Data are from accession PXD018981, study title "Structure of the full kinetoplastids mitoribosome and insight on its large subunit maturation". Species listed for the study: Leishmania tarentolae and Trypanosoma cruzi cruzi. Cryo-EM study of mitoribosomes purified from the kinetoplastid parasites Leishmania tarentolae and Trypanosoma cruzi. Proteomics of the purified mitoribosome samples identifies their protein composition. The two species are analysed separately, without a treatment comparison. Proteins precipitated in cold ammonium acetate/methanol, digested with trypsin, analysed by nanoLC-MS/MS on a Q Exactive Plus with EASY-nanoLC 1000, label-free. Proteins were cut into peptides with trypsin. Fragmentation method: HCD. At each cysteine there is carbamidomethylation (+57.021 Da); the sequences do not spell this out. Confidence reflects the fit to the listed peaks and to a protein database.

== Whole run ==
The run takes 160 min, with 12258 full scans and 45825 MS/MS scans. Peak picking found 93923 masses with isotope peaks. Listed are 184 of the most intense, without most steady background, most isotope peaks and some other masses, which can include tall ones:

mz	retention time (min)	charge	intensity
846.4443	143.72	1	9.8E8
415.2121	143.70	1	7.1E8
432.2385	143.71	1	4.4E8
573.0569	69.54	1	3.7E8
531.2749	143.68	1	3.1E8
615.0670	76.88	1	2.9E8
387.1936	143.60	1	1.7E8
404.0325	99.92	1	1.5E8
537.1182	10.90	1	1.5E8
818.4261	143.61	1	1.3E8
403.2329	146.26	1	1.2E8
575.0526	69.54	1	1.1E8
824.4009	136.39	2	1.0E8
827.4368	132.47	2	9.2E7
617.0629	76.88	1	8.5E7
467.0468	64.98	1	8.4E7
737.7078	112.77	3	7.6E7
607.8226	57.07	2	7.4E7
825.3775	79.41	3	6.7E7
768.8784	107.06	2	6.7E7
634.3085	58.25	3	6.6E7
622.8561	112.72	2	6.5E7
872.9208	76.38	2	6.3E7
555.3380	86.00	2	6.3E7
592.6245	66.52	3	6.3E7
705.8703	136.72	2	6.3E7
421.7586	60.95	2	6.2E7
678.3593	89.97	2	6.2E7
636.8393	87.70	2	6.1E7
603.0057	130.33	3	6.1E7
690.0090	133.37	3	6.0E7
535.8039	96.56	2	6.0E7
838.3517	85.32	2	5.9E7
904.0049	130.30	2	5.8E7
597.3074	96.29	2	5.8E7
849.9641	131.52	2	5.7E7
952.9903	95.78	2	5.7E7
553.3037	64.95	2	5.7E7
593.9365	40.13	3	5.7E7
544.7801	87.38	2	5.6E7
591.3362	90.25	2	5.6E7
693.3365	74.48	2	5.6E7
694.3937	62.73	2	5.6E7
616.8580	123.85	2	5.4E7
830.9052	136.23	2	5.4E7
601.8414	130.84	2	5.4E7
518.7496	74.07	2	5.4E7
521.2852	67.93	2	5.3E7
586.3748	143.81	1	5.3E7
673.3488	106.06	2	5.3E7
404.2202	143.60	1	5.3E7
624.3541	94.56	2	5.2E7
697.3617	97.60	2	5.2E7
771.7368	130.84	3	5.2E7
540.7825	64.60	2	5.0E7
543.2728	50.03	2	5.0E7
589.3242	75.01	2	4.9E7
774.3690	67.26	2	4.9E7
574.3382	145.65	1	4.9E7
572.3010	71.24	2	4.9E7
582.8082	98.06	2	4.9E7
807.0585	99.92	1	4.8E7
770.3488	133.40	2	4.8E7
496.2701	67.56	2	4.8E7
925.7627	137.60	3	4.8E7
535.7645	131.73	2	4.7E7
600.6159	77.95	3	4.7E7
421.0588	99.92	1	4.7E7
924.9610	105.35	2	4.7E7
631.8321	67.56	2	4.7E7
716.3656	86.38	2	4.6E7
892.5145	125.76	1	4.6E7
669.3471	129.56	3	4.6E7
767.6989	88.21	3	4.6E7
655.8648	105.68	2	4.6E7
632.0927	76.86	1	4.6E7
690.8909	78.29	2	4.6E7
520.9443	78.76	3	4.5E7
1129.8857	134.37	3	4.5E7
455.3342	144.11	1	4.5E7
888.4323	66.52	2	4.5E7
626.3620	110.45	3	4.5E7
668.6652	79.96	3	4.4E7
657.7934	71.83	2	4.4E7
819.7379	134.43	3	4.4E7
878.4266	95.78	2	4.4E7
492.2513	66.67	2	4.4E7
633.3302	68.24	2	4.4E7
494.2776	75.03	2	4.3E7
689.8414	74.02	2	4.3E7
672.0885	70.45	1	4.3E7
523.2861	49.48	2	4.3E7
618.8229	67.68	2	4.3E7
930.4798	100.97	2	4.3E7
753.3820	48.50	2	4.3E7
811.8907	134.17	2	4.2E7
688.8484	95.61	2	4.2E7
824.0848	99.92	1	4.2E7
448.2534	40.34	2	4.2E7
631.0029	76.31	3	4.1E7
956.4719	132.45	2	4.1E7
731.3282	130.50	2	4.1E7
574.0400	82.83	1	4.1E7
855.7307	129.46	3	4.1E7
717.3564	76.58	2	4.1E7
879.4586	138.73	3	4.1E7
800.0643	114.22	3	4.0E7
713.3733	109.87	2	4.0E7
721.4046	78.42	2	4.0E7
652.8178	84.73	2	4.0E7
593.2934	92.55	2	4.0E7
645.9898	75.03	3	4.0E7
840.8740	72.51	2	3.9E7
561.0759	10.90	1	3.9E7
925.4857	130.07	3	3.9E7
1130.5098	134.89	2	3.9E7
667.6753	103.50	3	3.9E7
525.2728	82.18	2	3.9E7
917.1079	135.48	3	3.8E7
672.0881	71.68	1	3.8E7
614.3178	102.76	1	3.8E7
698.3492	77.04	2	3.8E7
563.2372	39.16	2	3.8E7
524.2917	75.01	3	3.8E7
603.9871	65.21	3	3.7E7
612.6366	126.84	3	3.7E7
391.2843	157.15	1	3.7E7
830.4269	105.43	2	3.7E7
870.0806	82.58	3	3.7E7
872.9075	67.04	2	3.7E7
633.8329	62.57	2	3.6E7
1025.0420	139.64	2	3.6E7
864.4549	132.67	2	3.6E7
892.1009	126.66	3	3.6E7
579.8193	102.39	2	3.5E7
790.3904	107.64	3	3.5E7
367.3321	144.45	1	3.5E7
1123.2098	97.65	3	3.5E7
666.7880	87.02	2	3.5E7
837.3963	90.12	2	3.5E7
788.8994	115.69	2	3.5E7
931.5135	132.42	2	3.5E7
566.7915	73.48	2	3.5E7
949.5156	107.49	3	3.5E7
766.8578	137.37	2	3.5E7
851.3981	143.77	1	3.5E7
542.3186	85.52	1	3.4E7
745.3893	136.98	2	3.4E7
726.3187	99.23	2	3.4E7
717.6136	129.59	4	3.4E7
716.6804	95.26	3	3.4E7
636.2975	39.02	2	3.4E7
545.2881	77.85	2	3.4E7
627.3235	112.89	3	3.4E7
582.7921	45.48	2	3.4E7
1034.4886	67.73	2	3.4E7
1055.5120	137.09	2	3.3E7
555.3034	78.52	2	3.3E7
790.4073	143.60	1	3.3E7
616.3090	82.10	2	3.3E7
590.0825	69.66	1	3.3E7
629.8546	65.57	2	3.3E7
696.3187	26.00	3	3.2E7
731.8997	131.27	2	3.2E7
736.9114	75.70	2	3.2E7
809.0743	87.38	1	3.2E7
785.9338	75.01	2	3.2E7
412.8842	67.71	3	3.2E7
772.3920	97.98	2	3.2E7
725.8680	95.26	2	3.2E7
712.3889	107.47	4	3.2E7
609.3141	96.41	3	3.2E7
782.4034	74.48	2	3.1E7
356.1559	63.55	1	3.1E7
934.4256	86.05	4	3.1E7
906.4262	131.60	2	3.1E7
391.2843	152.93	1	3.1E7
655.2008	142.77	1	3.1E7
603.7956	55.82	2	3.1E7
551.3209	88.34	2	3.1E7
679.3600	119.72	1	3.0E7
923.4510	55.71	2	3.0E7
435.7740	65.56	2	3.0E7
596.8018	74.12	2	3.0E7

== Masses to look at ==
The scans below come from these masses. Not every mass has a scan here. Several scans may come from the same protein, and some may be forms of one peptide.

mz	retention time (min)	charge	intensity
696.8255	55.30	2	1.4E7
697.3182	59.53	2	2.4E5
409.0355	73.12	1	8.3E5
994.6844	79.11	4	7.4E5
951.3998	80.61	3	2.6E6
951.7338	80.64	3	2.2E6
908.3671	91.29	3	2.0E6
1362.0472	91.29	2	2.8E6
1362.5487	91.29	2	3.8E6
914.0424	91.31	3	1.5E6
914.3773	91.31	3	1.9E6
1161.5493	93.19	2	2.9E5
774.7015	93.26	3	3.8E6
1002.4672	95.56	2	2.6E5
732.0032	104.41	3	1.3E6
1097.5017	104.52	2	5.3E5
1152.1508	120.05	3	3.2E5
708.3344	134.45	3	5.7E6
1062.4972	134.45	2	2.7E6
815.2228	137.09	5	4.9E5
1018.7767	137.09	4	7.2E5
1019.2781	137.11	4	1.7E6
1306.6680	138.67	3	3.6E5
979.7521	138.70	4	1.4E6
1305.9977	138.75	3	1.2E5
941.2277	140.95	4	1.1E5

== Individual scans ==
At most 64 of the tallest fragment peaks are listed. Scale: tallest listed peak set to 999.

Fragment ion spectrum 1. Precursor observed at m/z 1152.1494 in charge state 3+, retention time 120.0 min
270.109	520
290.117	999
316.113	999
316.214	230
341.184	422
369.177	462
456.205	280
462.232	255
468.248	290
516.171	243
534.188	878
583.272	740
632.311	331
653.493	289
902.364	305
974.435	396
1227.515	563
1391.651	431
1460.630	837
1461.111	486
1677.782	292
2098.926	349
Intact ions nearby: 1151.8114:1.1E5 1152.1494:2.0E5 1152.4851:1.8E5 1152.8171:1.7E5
Possible sequences:
  SMAEDPGDVVDGEEDDDGSAAGAATGERTWWEK as its M+1 isotope [low]
Matched peaks:
316.113 → internal AED
290.117 → b3
534.188 → b5
1460.630 → y28 2+
583.272 → internal PGDVVD
270.109 → internal DPG
369.177 → internal PGDV
1391.651 → y12
632.311 → y10 2+
902.364 → b9
1677.782 → y16
468.248 → internal PGDVV
462.232 → y3
516.171 → b5-H2O

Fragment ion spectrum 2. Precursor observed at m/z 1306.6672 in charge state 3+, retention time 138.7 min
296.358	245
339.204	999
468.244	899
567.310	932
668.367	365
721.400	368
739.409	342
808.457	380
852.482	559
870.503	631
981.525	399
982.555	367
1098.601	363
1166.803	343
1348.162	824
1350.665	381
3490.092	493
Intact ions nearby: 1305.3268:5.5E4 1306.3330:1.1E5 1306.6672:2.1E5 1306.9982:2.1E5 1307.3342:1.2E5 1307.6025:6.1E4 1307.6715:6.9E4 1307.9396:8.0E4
Possible sequences:
  LQPLQEVTAIEPSPGMMEIGTMVLHDDIPNVAWKR as its M+2 isotope [low]
Matched peaks:
339.204 → b3
567.310 → internal PLQEV
468.244 → internal PLQE
870.503 → y7
1350.665 → y11
808.457 → b7
1098.601 → y9

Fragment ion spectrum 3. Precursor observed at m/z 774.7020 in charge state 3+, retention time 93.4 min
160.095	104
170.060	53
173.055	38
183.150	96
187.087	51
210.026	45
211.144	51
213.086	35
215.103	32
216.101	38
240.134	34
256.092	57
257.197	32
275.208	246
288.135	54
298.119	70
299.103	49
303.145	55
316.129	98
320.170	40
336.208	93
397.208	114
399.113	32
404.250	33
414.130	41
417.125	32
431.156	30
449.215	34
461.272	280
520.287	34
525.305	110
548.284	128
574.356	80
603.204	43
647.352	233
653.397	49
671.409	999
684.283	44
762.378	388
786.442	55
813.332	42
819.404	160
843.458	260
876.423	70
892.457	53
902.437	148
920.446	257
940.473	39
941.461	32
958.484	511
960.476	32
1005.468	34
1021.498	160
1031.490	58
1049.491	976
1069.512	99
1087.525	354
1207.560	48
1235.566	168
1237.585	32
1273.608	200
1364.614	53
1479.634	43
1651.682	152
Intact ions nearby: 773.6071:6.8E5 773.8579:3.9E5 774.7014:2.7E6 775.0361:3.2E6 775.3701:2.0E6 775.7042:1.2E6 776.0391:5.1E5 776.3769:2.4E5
Possible sequences:
  YREVVDGTEWEDGDPLGEKK [high]
Matched peaks:
671.409 → y6
1049.491 → b9
958.484 → y9
762.378 → b6
1087.525 → y10
461.272 → y4
843.458 → y8
920.446 → b8
275.208 → y2
647.352 → b5
1273.608 → y11
1235.566 → b10
819.404 → b7
1021.498 → a9
1651.682 → b14
902.437 → b8-H2O
548.284 → b4
397.208 → internal PLGE
525.305 → internal PLGEK
1069.512 → y10-H2O
316.129 → internal EW
183.150 → internal PL-CO
336.208 → y6 2+
574.356 → y5
298.119 → internal EW-H2O
303.145 → b2-NH3
786.442 → y7
288.135 → internal EW-CO
892.457 → a8
1364.614 → b11
211.144 → internal PL
653.397 → y6-H2O
1479.634 → b12
320.170 → b2
940.473 → y9-H2O
173.055 → internal DG
213.086 → internal DP
520.287 → a4
449.215 → b3
404.250 → y3
215.103 → internal VD
941.461 → y9-NH3
417.125 → internal EDGD
257.197 → y2-H2O
431.156 → internal WED

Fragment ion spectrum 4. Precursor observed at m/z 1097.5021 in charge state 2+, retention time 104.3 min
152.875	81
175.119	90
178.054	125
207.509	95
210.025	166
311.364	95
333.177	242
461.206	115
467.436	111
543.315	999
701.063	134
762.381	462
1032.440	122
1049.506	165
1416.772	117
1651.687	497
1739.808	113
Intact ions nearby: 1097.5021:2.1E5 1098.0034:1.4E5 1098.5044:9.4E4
Against scan 3, the neutral mass is about 128.09 Da lighter. Recurring here: that scan's b6, b9 and b14. Moved by the same mass: scan 3's y4 to 333.177 (y3 here), y6 to 543.315 (y5 here).
Possible sequences:
  YREVVDGTEWEDGDPLGEK [low]
Matched peaks:
543.315 → y5
1651.687 → b14
762.381 → b6
333.177 → y3
1049.506 → b9

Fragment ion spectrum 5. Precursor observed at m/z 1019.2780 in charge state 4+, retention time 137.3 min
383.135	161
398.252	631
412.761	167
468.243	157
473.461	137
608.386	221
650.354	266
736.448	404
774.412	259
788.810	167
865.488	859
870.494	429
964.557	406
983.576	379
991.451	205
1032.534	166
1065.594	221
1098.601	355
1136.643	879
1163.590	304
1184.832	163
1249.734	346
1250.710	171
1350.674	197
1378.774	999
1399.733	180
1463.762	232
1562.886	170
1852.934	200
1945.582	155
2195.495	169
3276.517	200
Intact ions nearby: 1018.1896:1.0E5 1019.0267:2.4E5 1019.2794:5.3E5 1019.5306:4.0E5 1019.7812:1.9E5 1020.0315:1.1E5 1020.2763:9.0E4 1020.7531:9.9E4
Possible sequences:
  RLQPLQEVTAIEPSPGMMEIGTMVLHDDIPNVAWKR as its M+2 isotope [fairly high]
Matched peaks:
1378.774 → b12
1136.643 → b10
865.488 → b7
398.252 → b3
870.494 → y7
964.557 → b8
736.448 → b6
983.576 → y8
1098.601 → y9
1249.734 → b11
1463.762 → y12
608.386 → b5
1065.594 → b9
1350.674 → y11
468.243 → internal PLQE

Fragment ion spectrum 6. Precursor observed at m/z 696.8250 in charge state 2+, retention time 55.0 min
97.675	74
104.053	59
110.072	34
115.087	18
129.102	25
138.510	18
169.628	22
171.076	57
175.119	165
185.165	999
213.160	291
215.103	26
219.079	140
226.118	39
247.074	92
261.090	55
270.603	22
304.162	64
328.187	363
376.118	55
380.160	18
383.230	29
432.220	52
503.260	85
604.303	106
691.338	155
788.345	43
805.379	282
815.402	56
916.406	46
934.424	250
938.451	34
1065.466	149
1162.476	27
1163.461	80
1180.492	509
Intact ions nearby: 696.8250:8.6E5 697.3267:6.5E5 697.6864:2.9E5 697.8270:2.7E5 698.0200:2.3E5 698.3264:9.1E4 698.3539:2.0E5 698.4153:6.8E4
Possible sequences:
  LVDMENSTAQER [high]
Matched peaks:
185.165 → a2
1180.492 → y10
328.187 → b3
213.160 → b2
805.379 → y7
934.424 → y8
175.119 → y1
691.338 → y6
1065.466 → y9
219.079 → internal DM-CO
604.303 → y5
247.074 → internal DM
503.260 → y4
1163.461 → y10-NH3
304.162 → y2
104.053 → M immonium
261.090 → internal ME
376.118 → internal DME
432.220 → y3
916.406 → y8-H2O
1162.476 → y10-H2O
215.103 → internal VD

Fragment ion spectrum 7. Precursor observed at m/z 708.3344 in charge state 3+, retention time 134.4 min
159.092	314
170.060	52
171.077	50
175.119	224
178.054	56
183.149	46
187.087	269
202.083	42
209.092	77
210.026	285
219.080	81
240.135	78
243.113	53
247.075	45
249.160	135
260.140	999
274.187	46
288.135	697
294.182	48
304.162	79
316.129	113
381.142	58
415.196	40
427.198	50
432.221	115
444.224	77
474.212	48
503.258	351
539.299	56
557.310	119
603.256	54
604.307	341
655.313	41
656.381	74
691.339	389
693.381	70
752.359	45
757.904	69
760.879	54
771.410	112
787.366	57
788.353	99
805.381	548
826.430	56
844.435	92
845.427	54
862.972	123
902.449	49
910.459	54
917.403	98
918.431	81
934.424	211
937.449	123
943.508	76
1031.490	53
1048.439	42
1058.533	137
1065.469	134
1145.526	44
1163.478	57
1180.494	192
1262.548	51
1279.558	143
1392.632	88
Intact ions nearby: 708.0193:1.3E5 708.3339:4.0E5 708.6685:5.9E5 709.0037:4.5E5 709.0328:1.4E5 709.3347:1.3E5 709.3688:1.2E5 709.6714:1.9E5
Against scan 6, the neutral mass is about 730.35 Da heavier. Recurring here: scan 6's y3, y4, y5, y6, y7, y8, y9 and y10. Shifted by that mass: that scan's b2 to 943.508 (b7 here), b3 to 1058.533 (b8 here).
Possible sequences:
  TWWEKLVDMENSTAQER [high]
Matched peaks:
260.140 → a2
288.135 → b2
805.381 → y7
691.339 → y6
503.258 → y4
604.307 → y5
159.092 → W immonium
175.119 → y1
934.424 → y8
1180.494 → y10
1279.558 → y11
1058.533 → b8
1065.469 → y9
557.310 → internal WEKL
432.221 → y3
316.129 → internal WE
788.353 → y7-NH3
917.403 → y8-NH3
844.435 → b6
1392.632 → y12
918.431 → y15 2+
219.080 → internal DM-CO
304.162 → y2
444.224 → internal WEK
943.508 → b7
787.366 → y7-H2O
1163.478 → y10-NH3
826.430 → b6-H2O
760.879 → y13 2+
603.256 → b4
1262.548 → y11-NH3
474.212 → b3
247.075 → internal DM
752.359 → y13-NH3 2+
1048.439 → y9-NH3
202.083 → internal NS
415.196 → y3-NH3

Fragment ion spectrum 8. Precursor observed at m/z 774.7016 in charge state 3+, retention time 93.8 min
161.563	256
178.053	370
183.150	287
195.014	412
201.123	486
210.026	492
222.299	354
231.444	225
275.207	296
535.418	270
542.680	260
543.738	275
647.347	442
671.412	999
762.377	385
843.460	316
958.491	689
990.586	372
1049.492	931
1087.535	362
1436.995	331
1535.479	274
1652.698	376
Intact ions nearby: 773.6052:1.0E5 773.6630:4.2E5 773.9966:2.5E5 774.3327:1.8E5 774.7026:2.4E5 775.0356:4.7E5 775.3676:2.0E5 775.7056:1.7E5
Same precursor as scan 3 and at about the same time. Recurring here: that scan's b5, b6, b9, y2, y6, y8, y9 and y10.
Possible sequences:
  YREVVDGTEWEDGDPLGEKK [fairly high]
Matched peaks:
671.412 → y6
1049.492 → b9
958.491 → y9
647.347 → b5
762.377 → b6
1087.535 → y10
843.460 → y8
275.207 → y2

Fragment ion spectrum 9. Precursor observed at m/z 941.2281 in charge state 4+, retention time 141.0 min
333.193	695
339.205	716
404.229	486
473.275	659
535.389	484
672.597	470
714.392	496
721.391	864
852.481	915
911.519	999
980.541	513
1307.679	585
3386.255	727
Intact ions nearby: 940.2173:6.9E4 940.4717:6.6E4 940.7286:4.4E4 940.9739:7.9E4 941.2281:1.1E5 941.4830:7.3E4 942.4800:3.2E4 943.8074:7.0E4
Possible sequences:
  LQPLQEVTAIEPSPGMMEIGTMVLHDDIPNVAWK as its M+2 isotope [low]
Matched peaks:
339.205 → b3
333.193 → y2
1307.679 → y11
980.541 → b9
714.392 → y6
404.229 → y3

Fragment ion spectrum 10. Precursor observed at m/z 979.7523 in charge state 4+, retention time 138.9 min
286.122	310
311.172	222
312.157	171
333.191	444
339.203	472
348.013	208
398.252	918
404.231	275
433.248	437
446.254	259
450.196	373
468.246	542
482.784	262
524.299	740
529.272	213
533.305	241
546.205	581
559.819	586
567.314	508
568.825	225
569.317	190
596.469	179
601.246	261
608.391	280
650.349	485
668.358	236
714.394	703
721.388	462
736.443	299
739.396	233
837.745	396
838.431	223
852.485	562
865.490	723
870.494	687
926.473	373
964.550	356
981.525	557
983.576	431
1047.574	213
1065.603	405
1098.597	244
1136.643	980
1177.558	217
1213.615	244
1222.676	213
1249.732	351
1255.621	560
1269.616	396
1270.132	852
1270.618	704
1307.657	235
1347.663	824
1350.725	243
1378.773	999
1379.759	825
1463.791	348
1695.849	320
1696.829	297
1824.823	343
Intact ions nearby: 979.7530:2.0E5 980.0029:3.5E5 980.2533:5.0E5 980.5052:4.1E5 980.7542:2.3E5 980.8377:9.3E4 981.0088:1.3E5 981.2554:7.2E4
Possible sequences:
  RLQPLQEVTAIEPSPGMMEIGTMVLHDDIPNVAWK [high]
Matched peaks:
1378.773 → b12
1136.643 → b10
398.252 → b3
524.299 → b9-H2O 2+
865.490 → b7
714.394 → y6
559.819 → b10-H2O 2+
546.205 → internal PGMME
1255.621 → b23 2+
468.246 → internal PLQE
567.314 → internal PLQEV
339.203 → internal LQP
333.191 → y2
433.248 → b7 2+
1065.603 → b9
1269.616 → y23 2+
964.550 → b8
1249.732 → b11
1695.849 → y15
286.122 → internal PGM
736.443 → b6
608.391 → b5
404.231 → y3
482.784 → b8 2+
601.246 → internal PSPGMM
533.305 → b9 2+
668.358 → internal PLQEVT
1307.657 → y11
568.825 → b10 2+
311.172 → internal PNV
1177.558 → y21 2+
529.272 → y9 2+

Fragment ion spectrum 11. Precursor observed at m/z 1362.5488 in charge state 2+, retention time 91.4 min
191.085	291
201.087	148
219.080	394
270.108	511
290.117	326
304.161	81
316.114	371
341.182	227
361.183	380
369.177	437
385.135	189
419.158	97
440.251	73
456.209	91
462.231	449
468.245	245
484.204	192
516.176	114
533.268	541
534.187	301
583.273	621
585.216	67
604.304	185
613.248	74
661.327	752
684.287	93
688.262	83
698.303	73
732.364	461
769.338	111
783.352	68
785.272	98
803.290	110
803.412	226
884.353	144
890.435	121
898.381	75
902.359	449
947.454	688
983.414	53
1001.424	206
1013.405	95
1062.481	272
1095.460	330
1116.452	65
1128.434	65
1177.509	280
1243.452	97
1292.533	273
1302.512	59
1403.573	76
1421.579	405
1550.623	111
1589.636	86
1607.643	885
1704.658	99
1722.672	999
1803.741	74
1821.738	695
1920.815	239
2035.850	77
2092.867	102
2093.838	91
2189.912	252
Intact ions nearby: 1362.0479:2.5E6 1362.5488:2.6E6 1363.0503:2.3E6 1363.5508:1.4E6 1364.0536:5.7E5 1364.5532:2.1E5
Possible sequences:
  SMAEDPGDVVDGEEDDDGSAAGAATGER as its M+1 isotope [high]
Matched peaks:
1722.672 → y18
1607.643 → y17
661.327 → y7
1821.738 → y19
947.454 → y11
583.273 → internal PGDVVD
533.268 → y5
270.108 → internal DPG
732.364 → y8
902.359 → b9
462.231 → y4
369.177 → internal PGDV
1421.579 → y15
219.080 → b2
361.183 → y3
316.114 → internal AED
1095.460 → y23 2+
290.117 → b3
534.187 → b5
191.085 → a2
1177.509 → y13
1292.533 → y14
1062.481 → y12
2189.912 → y23
468.245 → internal PGDVV
1920.815 → y20
1001.424 → b10
385.135 → internal DPGD
604.304 → y6
201.087 → internal AE
884.353 → b9-H2O
890.435 → y10
516.176 → b5-H2O
1550.623 → y16
803.290 → b8
2092.867 → y22
1704.658 → y18-H2O
785.272 → b8-H2O
419.158 → b4
1589.636 → y17-H2O
688.262 → b7
304.161 → y2
2035.850 → y21
1403.573 → y15-H2O
1803.741 → y19-H2O
1116.452 → b11
1302.512 → b13
983.414 → b10-H2O

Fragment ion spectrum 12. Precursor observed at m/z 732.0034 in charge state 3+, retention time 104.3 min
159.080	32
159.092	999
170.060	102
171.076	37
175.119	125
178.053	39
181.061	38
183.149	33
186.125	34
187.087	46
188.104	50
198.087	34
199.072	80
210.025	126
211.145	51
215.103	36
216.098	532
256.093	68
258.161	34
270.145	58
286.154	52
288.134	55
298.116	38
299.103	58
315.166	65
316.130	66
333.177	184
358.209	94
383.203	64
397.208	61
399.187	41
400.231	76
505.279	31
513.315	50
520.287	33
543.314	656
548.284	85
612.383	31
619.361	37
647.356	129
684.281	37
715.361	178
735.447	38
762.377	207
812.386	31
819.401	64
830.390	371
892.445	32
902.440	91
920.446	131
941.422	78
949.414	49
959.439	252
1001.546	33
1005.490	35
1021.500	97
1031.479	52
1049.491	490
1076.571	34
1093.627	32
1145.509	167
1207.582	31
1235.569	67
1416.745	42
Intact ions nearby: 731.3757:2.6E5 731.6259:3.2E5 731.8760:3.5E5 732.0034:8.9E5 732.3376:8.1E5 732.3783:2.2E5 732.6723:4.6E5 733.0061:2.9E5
Against scan 8, the neutral mass is about 128.09 Da lighter. The peaks in common include scan 8's b5, b6 and b9. Moved by the same mass: scan 8's y6 to 543.314 (y5 here), y8 to 715.361 (y7 here), y9 to 830.390 (y8 here), y10 to 959.439 (y9 here).
Possible sequences:
  YREVVDGTEWEDGDPLGEK [high]
Matched peaks:
159.092 → W immonium
543.314 → y5
1049.491 → b9
830.390 → y8
959.439 → y9
762.377 → b6
333.177 → y3
715.361 → y7
1145.509 → y10
920.446 → b8
647.356 → b5
1021.500 → a9
902.440 → b8-H2O
548.284 → b4
941.422 → y9-H2O
1235.569 → b10
316.130 → internal EW
315.166 → y3-H2O
819.401 → b7
397.208 → internal PLGE
288.134 → internal EW-CO
1031.479 → b9-H2O
211.145 → internal PL
298.116 → internal EW-H2O
619.361 → a5
215.103 → internal VD
520.287 → a4
183.149 → internal PL-CO
1207.582 → a10
812.386 → y8-H2O

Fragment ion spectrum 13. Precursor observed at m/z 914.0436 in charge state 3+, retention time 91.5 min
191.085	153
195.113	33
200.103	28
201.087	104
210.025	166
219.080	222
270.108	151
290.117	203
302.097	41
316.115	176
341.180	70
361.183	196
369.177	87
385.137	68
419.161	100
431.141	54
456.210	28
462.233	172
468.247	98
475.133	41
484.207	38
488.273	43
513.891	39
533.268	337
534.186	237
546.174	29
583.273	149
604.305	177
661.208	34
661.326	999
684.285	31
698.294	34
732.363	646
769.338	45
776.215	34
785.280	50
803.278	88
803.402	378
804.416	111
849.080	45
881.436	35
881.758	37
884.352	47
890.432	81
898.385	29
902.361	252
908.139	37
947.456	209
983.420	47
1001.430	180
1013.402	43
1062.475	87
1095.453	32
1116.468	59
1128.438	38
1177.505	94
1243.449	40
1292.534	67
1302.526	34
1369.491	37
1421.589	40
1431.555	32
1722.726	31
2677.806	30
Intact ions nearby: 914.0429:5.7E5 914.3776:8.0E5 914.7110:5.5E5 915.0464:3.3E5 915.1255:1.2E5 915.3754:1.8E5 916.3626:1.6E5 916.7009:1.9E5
Possible sequences:
  SMAEDP(ox)GDVVDGEEDDDGSAAGAATGER as its M+1 isotope [fairly high]
Matched peaks:
661.326 → y7
732.363 → y8
803.402 → y9
533.268 → y5
902.361 → y19-H2O 2+
534.186 → b5
219.080 → b2
947.456 → y11
290.117 → b3
361.183 → y3
604.305 → y6
316.115 → internal AED
462.233 → y4
191.085 → a2
201.087 → internal AE
419.161 → b4
1177.505 → y13
1062.475 → y12
890.432 → y10
1292.534 → y14
431.141 → internal DGEE
302.097 → internal DGE
475.133 → internal EDDD
1421.589 → y15
200.103 → internal AAG

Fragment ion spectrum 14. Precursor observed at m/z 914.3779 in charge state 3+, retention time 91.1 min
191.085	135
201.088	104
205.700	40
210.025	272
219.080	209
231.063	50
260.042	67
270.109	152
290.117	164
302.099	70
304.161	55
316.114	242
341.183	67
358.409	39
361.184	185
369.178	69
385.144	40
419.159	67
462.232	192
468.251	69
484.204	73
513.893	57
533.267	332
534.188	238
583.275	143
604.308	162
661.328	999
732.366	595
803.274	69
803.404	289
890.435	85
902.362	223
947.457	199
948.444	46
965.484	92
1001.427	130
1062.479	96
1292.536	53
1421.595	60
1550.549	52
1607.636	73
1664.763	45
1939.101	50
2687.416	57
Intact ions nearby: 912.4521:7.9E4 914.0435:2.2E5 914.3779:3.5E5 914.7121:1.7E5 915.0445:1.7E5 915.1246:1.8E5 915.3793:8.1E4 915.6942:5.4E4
Possible sequences:
  SMAEDP(ox)GDVVDGEEDDDGSAAGAATGER as its M+2 isotope [fairly high]
Matched peaks:
661.328 → y7
732.366 → y8
533.267 → y5
803.404 → y9
316.114 → internal AED
534.188 → b5
902.362 → y19-H2O 2+
219.080 → b2
947.457 → y11
462.232 → y4
361.184 → y3
290.117 → b3
604.308 → y6
191.085 → a2
201.088 → internal AE
1062.479 → y12
890.435 → y10
1607.636 → y17
302.099 → internal DGE
419.159 → b4
1421.595 → y15
304.161 → y2
1292.536 → y14
231.063 → internal DD

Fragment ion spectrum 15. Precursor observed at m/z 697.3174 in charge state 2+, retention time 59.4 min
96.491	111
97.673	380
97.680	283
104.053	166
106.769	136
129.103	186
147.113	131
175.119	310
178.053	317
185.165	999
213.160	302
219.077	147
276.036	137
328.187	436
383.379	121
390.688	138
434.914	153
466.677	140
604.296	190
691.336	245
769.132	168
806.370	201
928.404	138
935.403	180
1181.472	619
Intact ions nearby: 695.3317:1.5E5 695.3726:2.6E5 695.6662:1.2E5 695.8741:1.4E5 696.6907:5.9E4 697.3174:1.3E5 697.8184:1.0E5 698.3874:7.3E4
Against scan 6, this peptide measures about 0.98 Da heavier. Shared peaks include that scan's b2, b3, y1 and y6. Shifted by that mass: scan 6's y7 to 806.370, y8 to 935.403, y10 to 1181.472.
Possible sequences:
  LVDMEN(deam)STAQER [high]
Matched peaks:
185.165 → a2
1181.472 → y10
328.187 → b3
175.119 → y1
213.160 → b2
691.336 → y6
806.370 → y7
935.403 → y8
104.053 → M immonium

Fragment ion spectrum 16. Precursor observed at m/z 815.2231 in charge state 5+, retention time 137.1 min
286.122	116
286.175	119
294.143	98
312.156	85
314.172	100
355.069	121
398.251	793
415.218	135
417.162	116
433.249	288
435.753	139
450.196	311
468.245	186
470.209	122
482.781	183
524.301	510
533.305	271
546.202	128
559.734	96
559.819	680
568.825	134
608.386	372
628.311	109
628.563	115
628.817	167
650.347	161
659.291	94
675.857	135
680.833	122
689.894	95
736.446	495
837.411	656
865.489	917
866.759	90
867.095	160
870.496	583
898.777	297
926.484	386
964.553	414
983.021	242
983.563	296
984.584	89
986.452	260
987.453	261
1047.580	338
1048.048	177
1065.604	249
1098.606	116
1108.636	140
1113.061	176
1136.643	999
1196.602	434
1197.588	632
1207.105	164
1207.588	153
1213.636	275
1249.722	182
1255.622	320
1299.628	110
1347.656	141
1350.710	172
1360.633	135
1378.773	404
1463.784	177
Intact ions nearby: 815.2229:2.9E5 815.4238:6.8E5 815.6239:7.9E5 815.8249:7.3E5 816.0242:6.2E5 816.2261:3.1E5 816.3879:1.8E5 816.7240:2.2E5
Relative to scan 10, the neutral mass is about 156.10 Da heavier. The peaks in common include scan 10's b8 2+, b9, b9 2+, b10, b10 2+, b11, b12 and b23 2+. Moved by the same mass, divided by the ion's charge: that scan's y6 to 870.496 (y7 here), y11 to 1463.784 (y12 here), y23 2+ to 1347.656 (y24 2+ here).
Possible sequences:
  RLQPLQEVTAIEPSPGMMEIGTMVLHDDIPNVAWKR [high]
Matched peaks:
1136.643 → b10
865.489 → b7
398.251 → b3
559.819 → b10-H2O 2+
837.411 → y22 3+
870.496 → y7
524.301 → b9-H2O 2+
736.446 → b6
1196.602 → y10-NH3
964.553 → b8
1378.773 → b12
926.484 → y16 2+
608.386 → b5
1047.580 → b9-H2O
1255.622 → b23 2+
898.777 → y24 3+
983.563 → y8
433.249 → b7 2+
1213.636 → y10
533.305 → b9 2+
1065.604 → b9
983.021 → y17 2+
468.245 → internal PLQE
482.781 → b8 2+
1249.722 → b11
1463.784 → y12
1113.061 → y19 2+
1350.710 → y11
1207.105 → y21 2+
1347.656 → y24 2+
435.753 → y7 2+
675.857 → y11 2+
415.218 → internal TAIE
568.825 → b10 2+
546.202 → internal PGMME
470.209 → internal PSPGM
286.175 → internal TAI
1098.606 → y9
286.122 → internal PGM
417.162 → internal PGMM
314.172 → internal AIE
689.894 → b12 2+
659.291 → internal PGMMEI

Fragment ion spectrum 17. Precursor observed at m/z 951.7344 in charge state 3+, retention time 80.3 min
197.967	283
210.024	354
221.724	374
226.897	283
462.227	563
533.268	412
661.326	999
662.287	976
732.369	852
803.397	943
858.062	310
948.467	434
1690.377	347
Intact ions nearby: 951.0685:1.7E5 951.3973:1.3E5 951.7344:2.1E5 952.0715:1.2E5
Possible sequences:
  KSMAEDPGDVVDGEEDDDGSAAGAATGER as its M+2 isotope [low]
Matched peaks:
661.326 → y7
662.287 → b6
803.397 → y9
732.369 → y8
462.227 → y4
533.268 → y5

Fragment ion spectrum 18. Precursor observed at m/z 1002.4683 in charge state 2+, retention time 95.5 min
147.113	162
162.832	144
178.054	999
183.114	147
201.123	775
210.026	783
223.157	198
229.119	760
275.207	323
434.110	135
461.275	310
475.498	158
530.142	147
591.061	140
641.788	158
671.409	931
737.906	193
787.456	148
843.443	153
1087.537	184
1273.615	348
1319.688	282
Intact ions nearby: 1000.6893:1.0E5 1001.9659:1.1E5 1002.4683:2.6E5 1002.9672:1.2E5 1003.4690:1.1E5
Possible sequences:
  EVVDGTEWEDGDPLGEKK as its M+1 isotope [fairly high]
Matched peaks:
671.409 → y6
201.123 → a2
229.119 → b2
1273.615 → y11
275.207 → y2
461.275 → y4
1087.537 → y10
147.113 → y1
843.443 → y8

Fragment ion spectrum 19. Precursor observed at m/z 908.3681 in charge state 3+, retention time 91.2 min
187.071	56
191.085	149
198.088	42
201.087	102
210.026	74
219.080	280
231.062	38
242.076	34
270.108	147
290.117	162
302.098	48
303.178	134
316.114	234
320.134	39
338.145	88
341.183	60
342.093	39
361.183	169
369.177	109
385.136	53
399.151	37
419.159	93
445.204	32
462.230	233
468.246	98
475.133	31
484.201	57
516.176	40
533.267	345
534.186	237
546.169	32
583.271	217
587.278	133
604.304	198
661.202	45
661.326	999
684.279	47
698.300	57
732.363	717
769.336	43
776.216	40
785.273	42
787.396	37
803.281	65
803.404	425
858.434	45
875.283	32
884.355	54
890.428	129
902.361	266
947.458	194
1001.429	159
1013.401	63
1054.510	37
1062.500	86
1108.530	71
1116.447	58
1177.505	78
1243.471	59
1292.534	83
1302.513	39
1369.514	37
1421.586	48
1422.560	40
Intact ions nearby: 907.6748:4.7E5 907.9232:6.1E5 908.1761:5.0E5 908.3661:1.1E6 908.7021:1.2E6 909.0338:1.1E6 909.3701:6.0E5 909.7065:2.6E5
Possible sequences:
  SMAEDPGDVVDGEEDDDGSAAGAATGER [high]
Matched peaks:
661.326 → y7
732.363 → y8
803.404 → y9
533.267 → y5
219.080 → b2
902.361 → b9
534.186 → b5
316.114 → internal AED
462.230 → y4
583.271 → internal PGDVVD
604.304 → y6
947.458 → y11
361.183 → y3
290.117 → b3
1001.429 → b10
191.085 → a2
270.108 → internal DPG
587.278 → y6-NH3
890.428 → y10
369.177 → internal PGDV
201.087 → internal AE
468.246 → internal PGDVV
419.159 → b4
1292.534 → y14
1177.505 → y13
803.281 → b8
1116.447 → b11
187.071 → internal GE
385.136 → internal DPGD
302.098 → internal DGE
1421.586 → y15
785.273 → b8-H2O
516.176 → b5-H2O
1302.513 → b13
231.062 → internal DD
399.151 → internal EDPG
445.204 → y4-NH3
475.133 → internal EDDD

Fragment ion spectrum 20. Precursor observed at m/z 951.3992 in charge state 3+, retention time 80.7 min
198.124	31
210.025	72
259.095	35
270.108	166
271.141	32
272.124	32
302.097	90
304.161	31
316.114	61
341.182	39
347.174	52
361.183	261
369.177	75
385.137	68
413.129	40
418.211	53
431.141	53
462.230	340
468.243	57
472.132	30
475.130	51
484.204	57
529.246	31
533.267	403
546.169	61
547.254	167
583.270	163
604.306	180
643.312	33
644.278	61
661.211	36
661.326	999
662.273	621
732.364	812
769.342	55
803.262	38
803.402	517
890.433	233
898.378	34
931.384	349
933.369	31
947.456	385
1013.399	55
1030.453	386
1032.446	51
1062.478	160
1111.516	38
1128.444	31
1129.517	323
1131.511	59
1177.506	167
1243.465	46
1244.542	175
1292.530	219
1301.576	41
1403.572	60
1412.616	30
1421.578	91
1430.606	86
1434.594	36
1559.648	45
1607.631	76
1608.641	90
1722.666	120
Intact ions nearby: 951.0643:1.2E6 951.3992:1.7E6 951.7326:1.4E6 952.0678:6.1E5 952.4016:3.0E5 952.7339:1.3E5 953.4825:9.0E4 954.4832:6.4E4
Possible sequences:
  KSMAEDPGDVVDGEEDDDGSAAGAATGER as its M+1 isotope [high]
Matched peaks:
661.326 → y7
732.364 → y8
662.273 → b6
803.402 → y9
533.267 → y5
1030.453 → b10
947.456 → y11
931.384 → b9
462.230 → y4
1129.517 → b11
361.183 → y3
890.433 → y10
1292.530 → y14
604.306 → y6
1244.542 → b12
547.254 → b5
1177.506 → y13
270.108 → internal DPG
583.270 → internal PGDVVD
1062.478 → y12
1722.666 → y18
1421.578 → y15
302.097 → internal DGE
1608.641 → y17 iso1
1430.606 → b14
1607.631 → y17
369.177 → internal PGDV
385.137 → internal DPGD
316.114 → internal AED
1403.572 → y15-H2O
468.243 → internal PGDVV
431.141 → internal DGEE
418.211 → b4
347.174 → b3
475.130 → internal EDDD
1559.648 → b15
1301.576 → b13
1111.516 → b11-H2O
259.095 → internal EE
643.312 → y7-H2O
272.124 → internal GDV
271.141 → internal AAGA
198.124 → b2-H2O
529.246 → b5-H2O
304.161 → y2

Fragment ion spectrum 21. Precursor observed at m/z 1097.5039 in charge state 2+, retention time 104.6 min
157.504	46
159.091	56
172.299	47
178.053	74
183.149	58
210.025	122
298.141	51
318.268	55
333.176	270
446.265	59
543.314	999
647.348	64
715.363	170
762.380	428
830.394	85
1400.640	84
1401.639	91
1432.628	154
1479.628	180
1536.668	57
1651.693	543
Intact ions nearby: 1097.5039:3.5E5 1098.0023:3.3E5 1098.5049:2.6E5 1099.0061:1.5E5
The same neutral mass as scan 12, at another charge and at about the same time. Recurring here: scan 12's b5, b6, y3, y5, y7 and y8.
Possible sequences:
  YREVVDGTEWEDGDPLGEK [fairly high]
Matched peaks:
543.314 → y5
1651.693 → b14
762.380 → b6
333.176 → y3
1479.628 → b12
715.363 → y7
1432.628 → y13
830.394 → y8
647.348 → b5
446.265 → y4
1536.668 → b13
159.091 → W immonium

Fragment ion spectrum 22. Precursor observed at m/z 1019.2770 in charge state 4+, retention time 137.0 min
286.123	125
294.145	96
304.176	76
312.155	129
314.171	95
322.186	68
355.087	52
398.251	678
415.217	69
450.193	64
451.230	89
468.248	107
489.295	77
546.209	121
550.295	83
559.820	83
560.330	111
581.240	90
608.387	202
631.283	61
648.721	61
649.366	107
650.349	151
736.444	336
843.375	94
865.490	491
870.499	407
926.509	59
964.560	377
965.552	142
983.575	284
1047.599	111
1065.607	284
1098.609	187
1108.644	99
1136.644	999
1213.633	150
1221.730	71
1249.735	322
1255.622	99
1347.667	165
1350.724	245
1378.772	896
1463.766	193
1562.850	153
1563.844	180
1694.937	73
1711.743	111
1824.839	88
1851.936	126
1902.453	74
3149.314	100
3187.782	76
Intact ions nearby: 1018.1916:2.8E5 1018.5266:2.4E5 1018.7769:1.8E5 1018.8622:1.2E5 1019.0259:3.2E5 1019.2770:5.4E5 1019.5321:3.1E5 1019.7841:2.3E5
Possible sequences:
  RLQPLQEVTAIEPSPGMMEIGTMVLHDDIPNVAWKR as its M+2 isotope [high]
Matched peaks:
1136.644 → b10
1378.772 → b12
398.251 → b3
865.490 → b7
870.499 → y7
964.560 → b8
736.444 → b6
1249.735 → b11
983.575 → y8
1065.607 → b9
608.387 → b5
1463.766 → y12
1098.609 → y9
1563.844 → b14 iso1
1347.667 → y24 2+
1562.850 → b14
1213.633 → y10
1851.936 → y16
286.123 → internal PGM
546.209 → internal PGMME
1047.599 → b9-H2O
560.330 → y4
468.248 → internal PLQE
1108.644 → a10
1255.622 → b23 2+
314.171 → internal AIE
559.820 → b10-H2O 2+
489.295 → y3
1221.730 → a11
415.217 → internal TAIE

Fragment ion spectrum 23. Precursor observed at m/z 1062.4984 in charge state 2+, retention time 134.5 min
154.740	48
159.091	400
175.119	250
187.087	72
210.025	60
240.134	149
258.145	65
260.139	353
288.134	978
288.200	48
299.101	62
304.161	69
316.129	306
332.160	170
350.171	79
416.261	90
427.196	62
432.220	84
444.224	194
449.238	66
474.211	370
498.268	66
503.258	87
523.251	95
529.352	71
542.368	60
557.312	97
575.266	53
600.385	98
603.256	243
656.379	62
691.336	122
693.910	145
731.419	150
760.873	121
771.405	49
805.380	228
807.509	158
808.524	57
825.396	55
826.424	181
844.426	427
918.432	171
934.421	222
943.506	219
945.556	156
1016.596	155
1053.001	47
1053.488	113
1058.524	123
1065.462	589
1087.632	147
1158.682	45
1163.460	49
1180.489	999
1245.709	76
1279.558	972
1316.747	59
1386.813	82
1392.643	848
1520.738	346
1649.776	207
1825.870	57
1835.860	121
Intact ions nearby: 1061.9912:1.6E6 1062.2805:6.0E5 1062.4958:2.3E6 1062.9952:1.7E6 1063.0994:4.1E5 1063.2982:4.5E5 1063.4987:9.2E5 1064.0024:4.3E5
Possible sequences:
  TWWEKLVDMENSTAQER as its M+1 isotope [high]
Matched peaks:
1180.489 → y10
288.134 → b2
1279.558 → y11
1392.643 → y12
1065.462 → y9
159.091 → W immonium
474.211 → b3
260.139 → a2
1520.738 → y13
316.129 → internal WE
175.119 → y1
603.256 → b4
805.380 → y7
934.421 → y8
943.506 → b7
1649.776 → y14
444.224 → internal WEK
826.424 → b6-H2O
918.432 → y15 2+
240.134 → internal EK-H2O
1058.524 → b8
691.336 → y6
760.873 → y13 2+
1835.860 → y15
1053.488 → prec-NH3 2+
557.312 → internal WEKL
503.258 → y4
432.220 → y3
304.161 → y2
258.145 → internal EK
825.396 → y14 2+
575.266 → a4
1163.460 → y10-NH3
1053.001 → prec-H2O 2+

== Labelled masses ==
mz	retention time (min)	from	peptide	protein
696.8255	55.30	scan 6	LVDMENSTAQER	Mitochondrial small ribosomal subunit Rsm22 (A0A640KIN5)
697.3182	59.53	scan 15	LVDMEN(deam)STAQER	Mitochondrial small ribosomal subunit Rsm22 (A0A640KIN5)
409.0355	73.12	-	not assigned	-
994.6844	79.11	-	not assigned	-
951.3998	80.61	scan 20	KSMAEDPGDVVDGEEDDDGSAAGAATGER as its M+1 isotope	Mitochondrial small ribosomal subunit Rsm22 (A0A640KIN5)
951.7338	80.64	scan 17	KSMAEDPGDVVDGEEDDDGSAAGAATGER as its M+2 isotope (uncertain)	Mitochondrial small ribosomal subunit Rsm22 (A0A640KIN5), if the peptide is right
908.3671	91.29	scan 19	SMAEDPGDVVDGEEDDDGSAAGAATGER	Mitochondrial small ribosomal subunit Rsm22 (A0A640KIN5)
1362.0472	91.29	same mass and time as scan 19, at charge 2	SMAEDPGDVVDGEEDDDGSAAGAATGER	Mitochondrial small ribosomal subunit Rsm22 (A0A640KIN5)
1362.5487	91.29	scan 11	SMAEDPGDVVDGEEDDDGSAAGAATGER as its M+1 isotope	Mitochondrial small ribosomal subunit Rsm22 (A0A640KIN5)
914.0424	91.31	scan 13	SMAEDP(ox)GDVVDGEEDDDGSAAGAATGER as its M+1 isotope	Mitochondrial small ribosomal subunit Rsm22 (A0A640KIN5)
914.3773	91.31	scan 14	SMAEDP(ox)GDVVDGEEDDDGSAAGAATGER as its M+2 isotope	Mitochondrial small ribosomal subunit Rsm22 (A0A640KIN5)
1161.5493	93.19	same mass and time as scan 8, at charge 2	YREVVDGTEWEDGDPLGEKK	Mitochondrial small ribosomal subunit Rsm22 (A0A640KIN5)
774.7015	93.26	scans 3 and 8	YREVVDGTEWEDGDPLGEKK	Mitochondrial small ribosomal subunit Rsm22 (A0A640KIN5)
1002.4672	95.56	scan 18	EVVDGTEWEDGDPLGEKK as its M+1 isotope	Mitochondrial small ribosomal subunit Rsm22 (A0A640KIN5)
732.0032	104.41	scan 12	YREVVDGTEWEDGDPLGEK	Mitochondrial small ribosomal subunit Rsm22 (A0A640KIN5)
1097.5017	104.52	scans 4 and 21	YREVVDGTEWEDGDPLGEK	Mitochondrial small ribosomal subunit Rsm22 (A0A640KIN5)
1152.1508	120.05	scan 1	SMAEDPGDVVDGEEDDDGSAAGAATGERTWWEK as its M+1 isotope (uncertain)	Mitochondrial small ribosomal subunit Rsm22 (A0A640KIN5), if the peptide is right
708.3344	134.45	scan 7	TWWEKLVDMENSTAQER	Mitochondrial small ribosomal subunit Rsm22 (A0A640KIN5)
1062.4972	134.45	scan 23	TWWEKLVDMENSTAQER as its M+1 isotope	Mitochondrial small ribosomal subunit Rsm22 (A0A640KIN5)
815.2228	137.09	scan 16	RLQPLQEVTAIEPSPGMMEIGTMVLHDDIPNVAWKR	Mitochondrial small ribosomal subunit Rsm22 (A0A640KIN5)
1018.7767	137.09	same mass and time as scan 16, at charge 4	RLQPLQEVTAIEPSPGMMEIGTMVLHDDIPNVAWKR	Mitochondrial small ribosomal subunit Rsm22 (A0A640KIN5)
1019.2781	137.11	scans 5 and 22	RLQPLQEVTAIEPSPGMMEIGTMVLHDDIPNVAWKR as its M+2 isotope	Mitochondrial small ribosomal subunit Rsm22 (A0A640KIN5)
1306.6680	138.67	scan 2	LQPLQEVTAIEPSPGMMEIGTMVLHDDIPNVAWKR as its M+2 isotope (uncertain)	Mitochondrial small ribosomal subunit Rsm22 (A0A640KIN5), if the peptide is right
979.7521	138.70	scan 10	RLQPLQEVTAIEPSPGMMEIGTMVLHDDIPNVAWK	Mitochondrial small ribosomal subunit Rsm22 (A0A640KIN5)
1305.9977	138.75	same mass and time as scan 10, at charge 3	RLQPLQEVTAIEPSPGMMEIGTMVLHDDIPNVAWK	Mitochondrial small ribosomal subunit Rsm22 (A0A640KIN5)
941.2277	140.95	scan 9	LQPLQEVTAIEPSPGMMEIGTMVLHDDIPNVAWK as its M+2 isotope (uncertain)	Mitochondrial small ribosomal subunit Rsm22 (A0A640KIN5), if the peptide is right

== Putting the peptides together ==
- Scans 3, 5, 6, 7, 8, 10, 11, 12, 13, 14, 15, 16, 18, 19, 20, 21, 22 and 23: 9 peptides of Mitochondrial small ribosomal subunit Rsm22 (LtaPh_2403200, A0A640KIN5). These scans cover residues 410-474 and 478-513 of its 1040 residues. Scans 1, 2, 4, 9 and 17 may belong here too.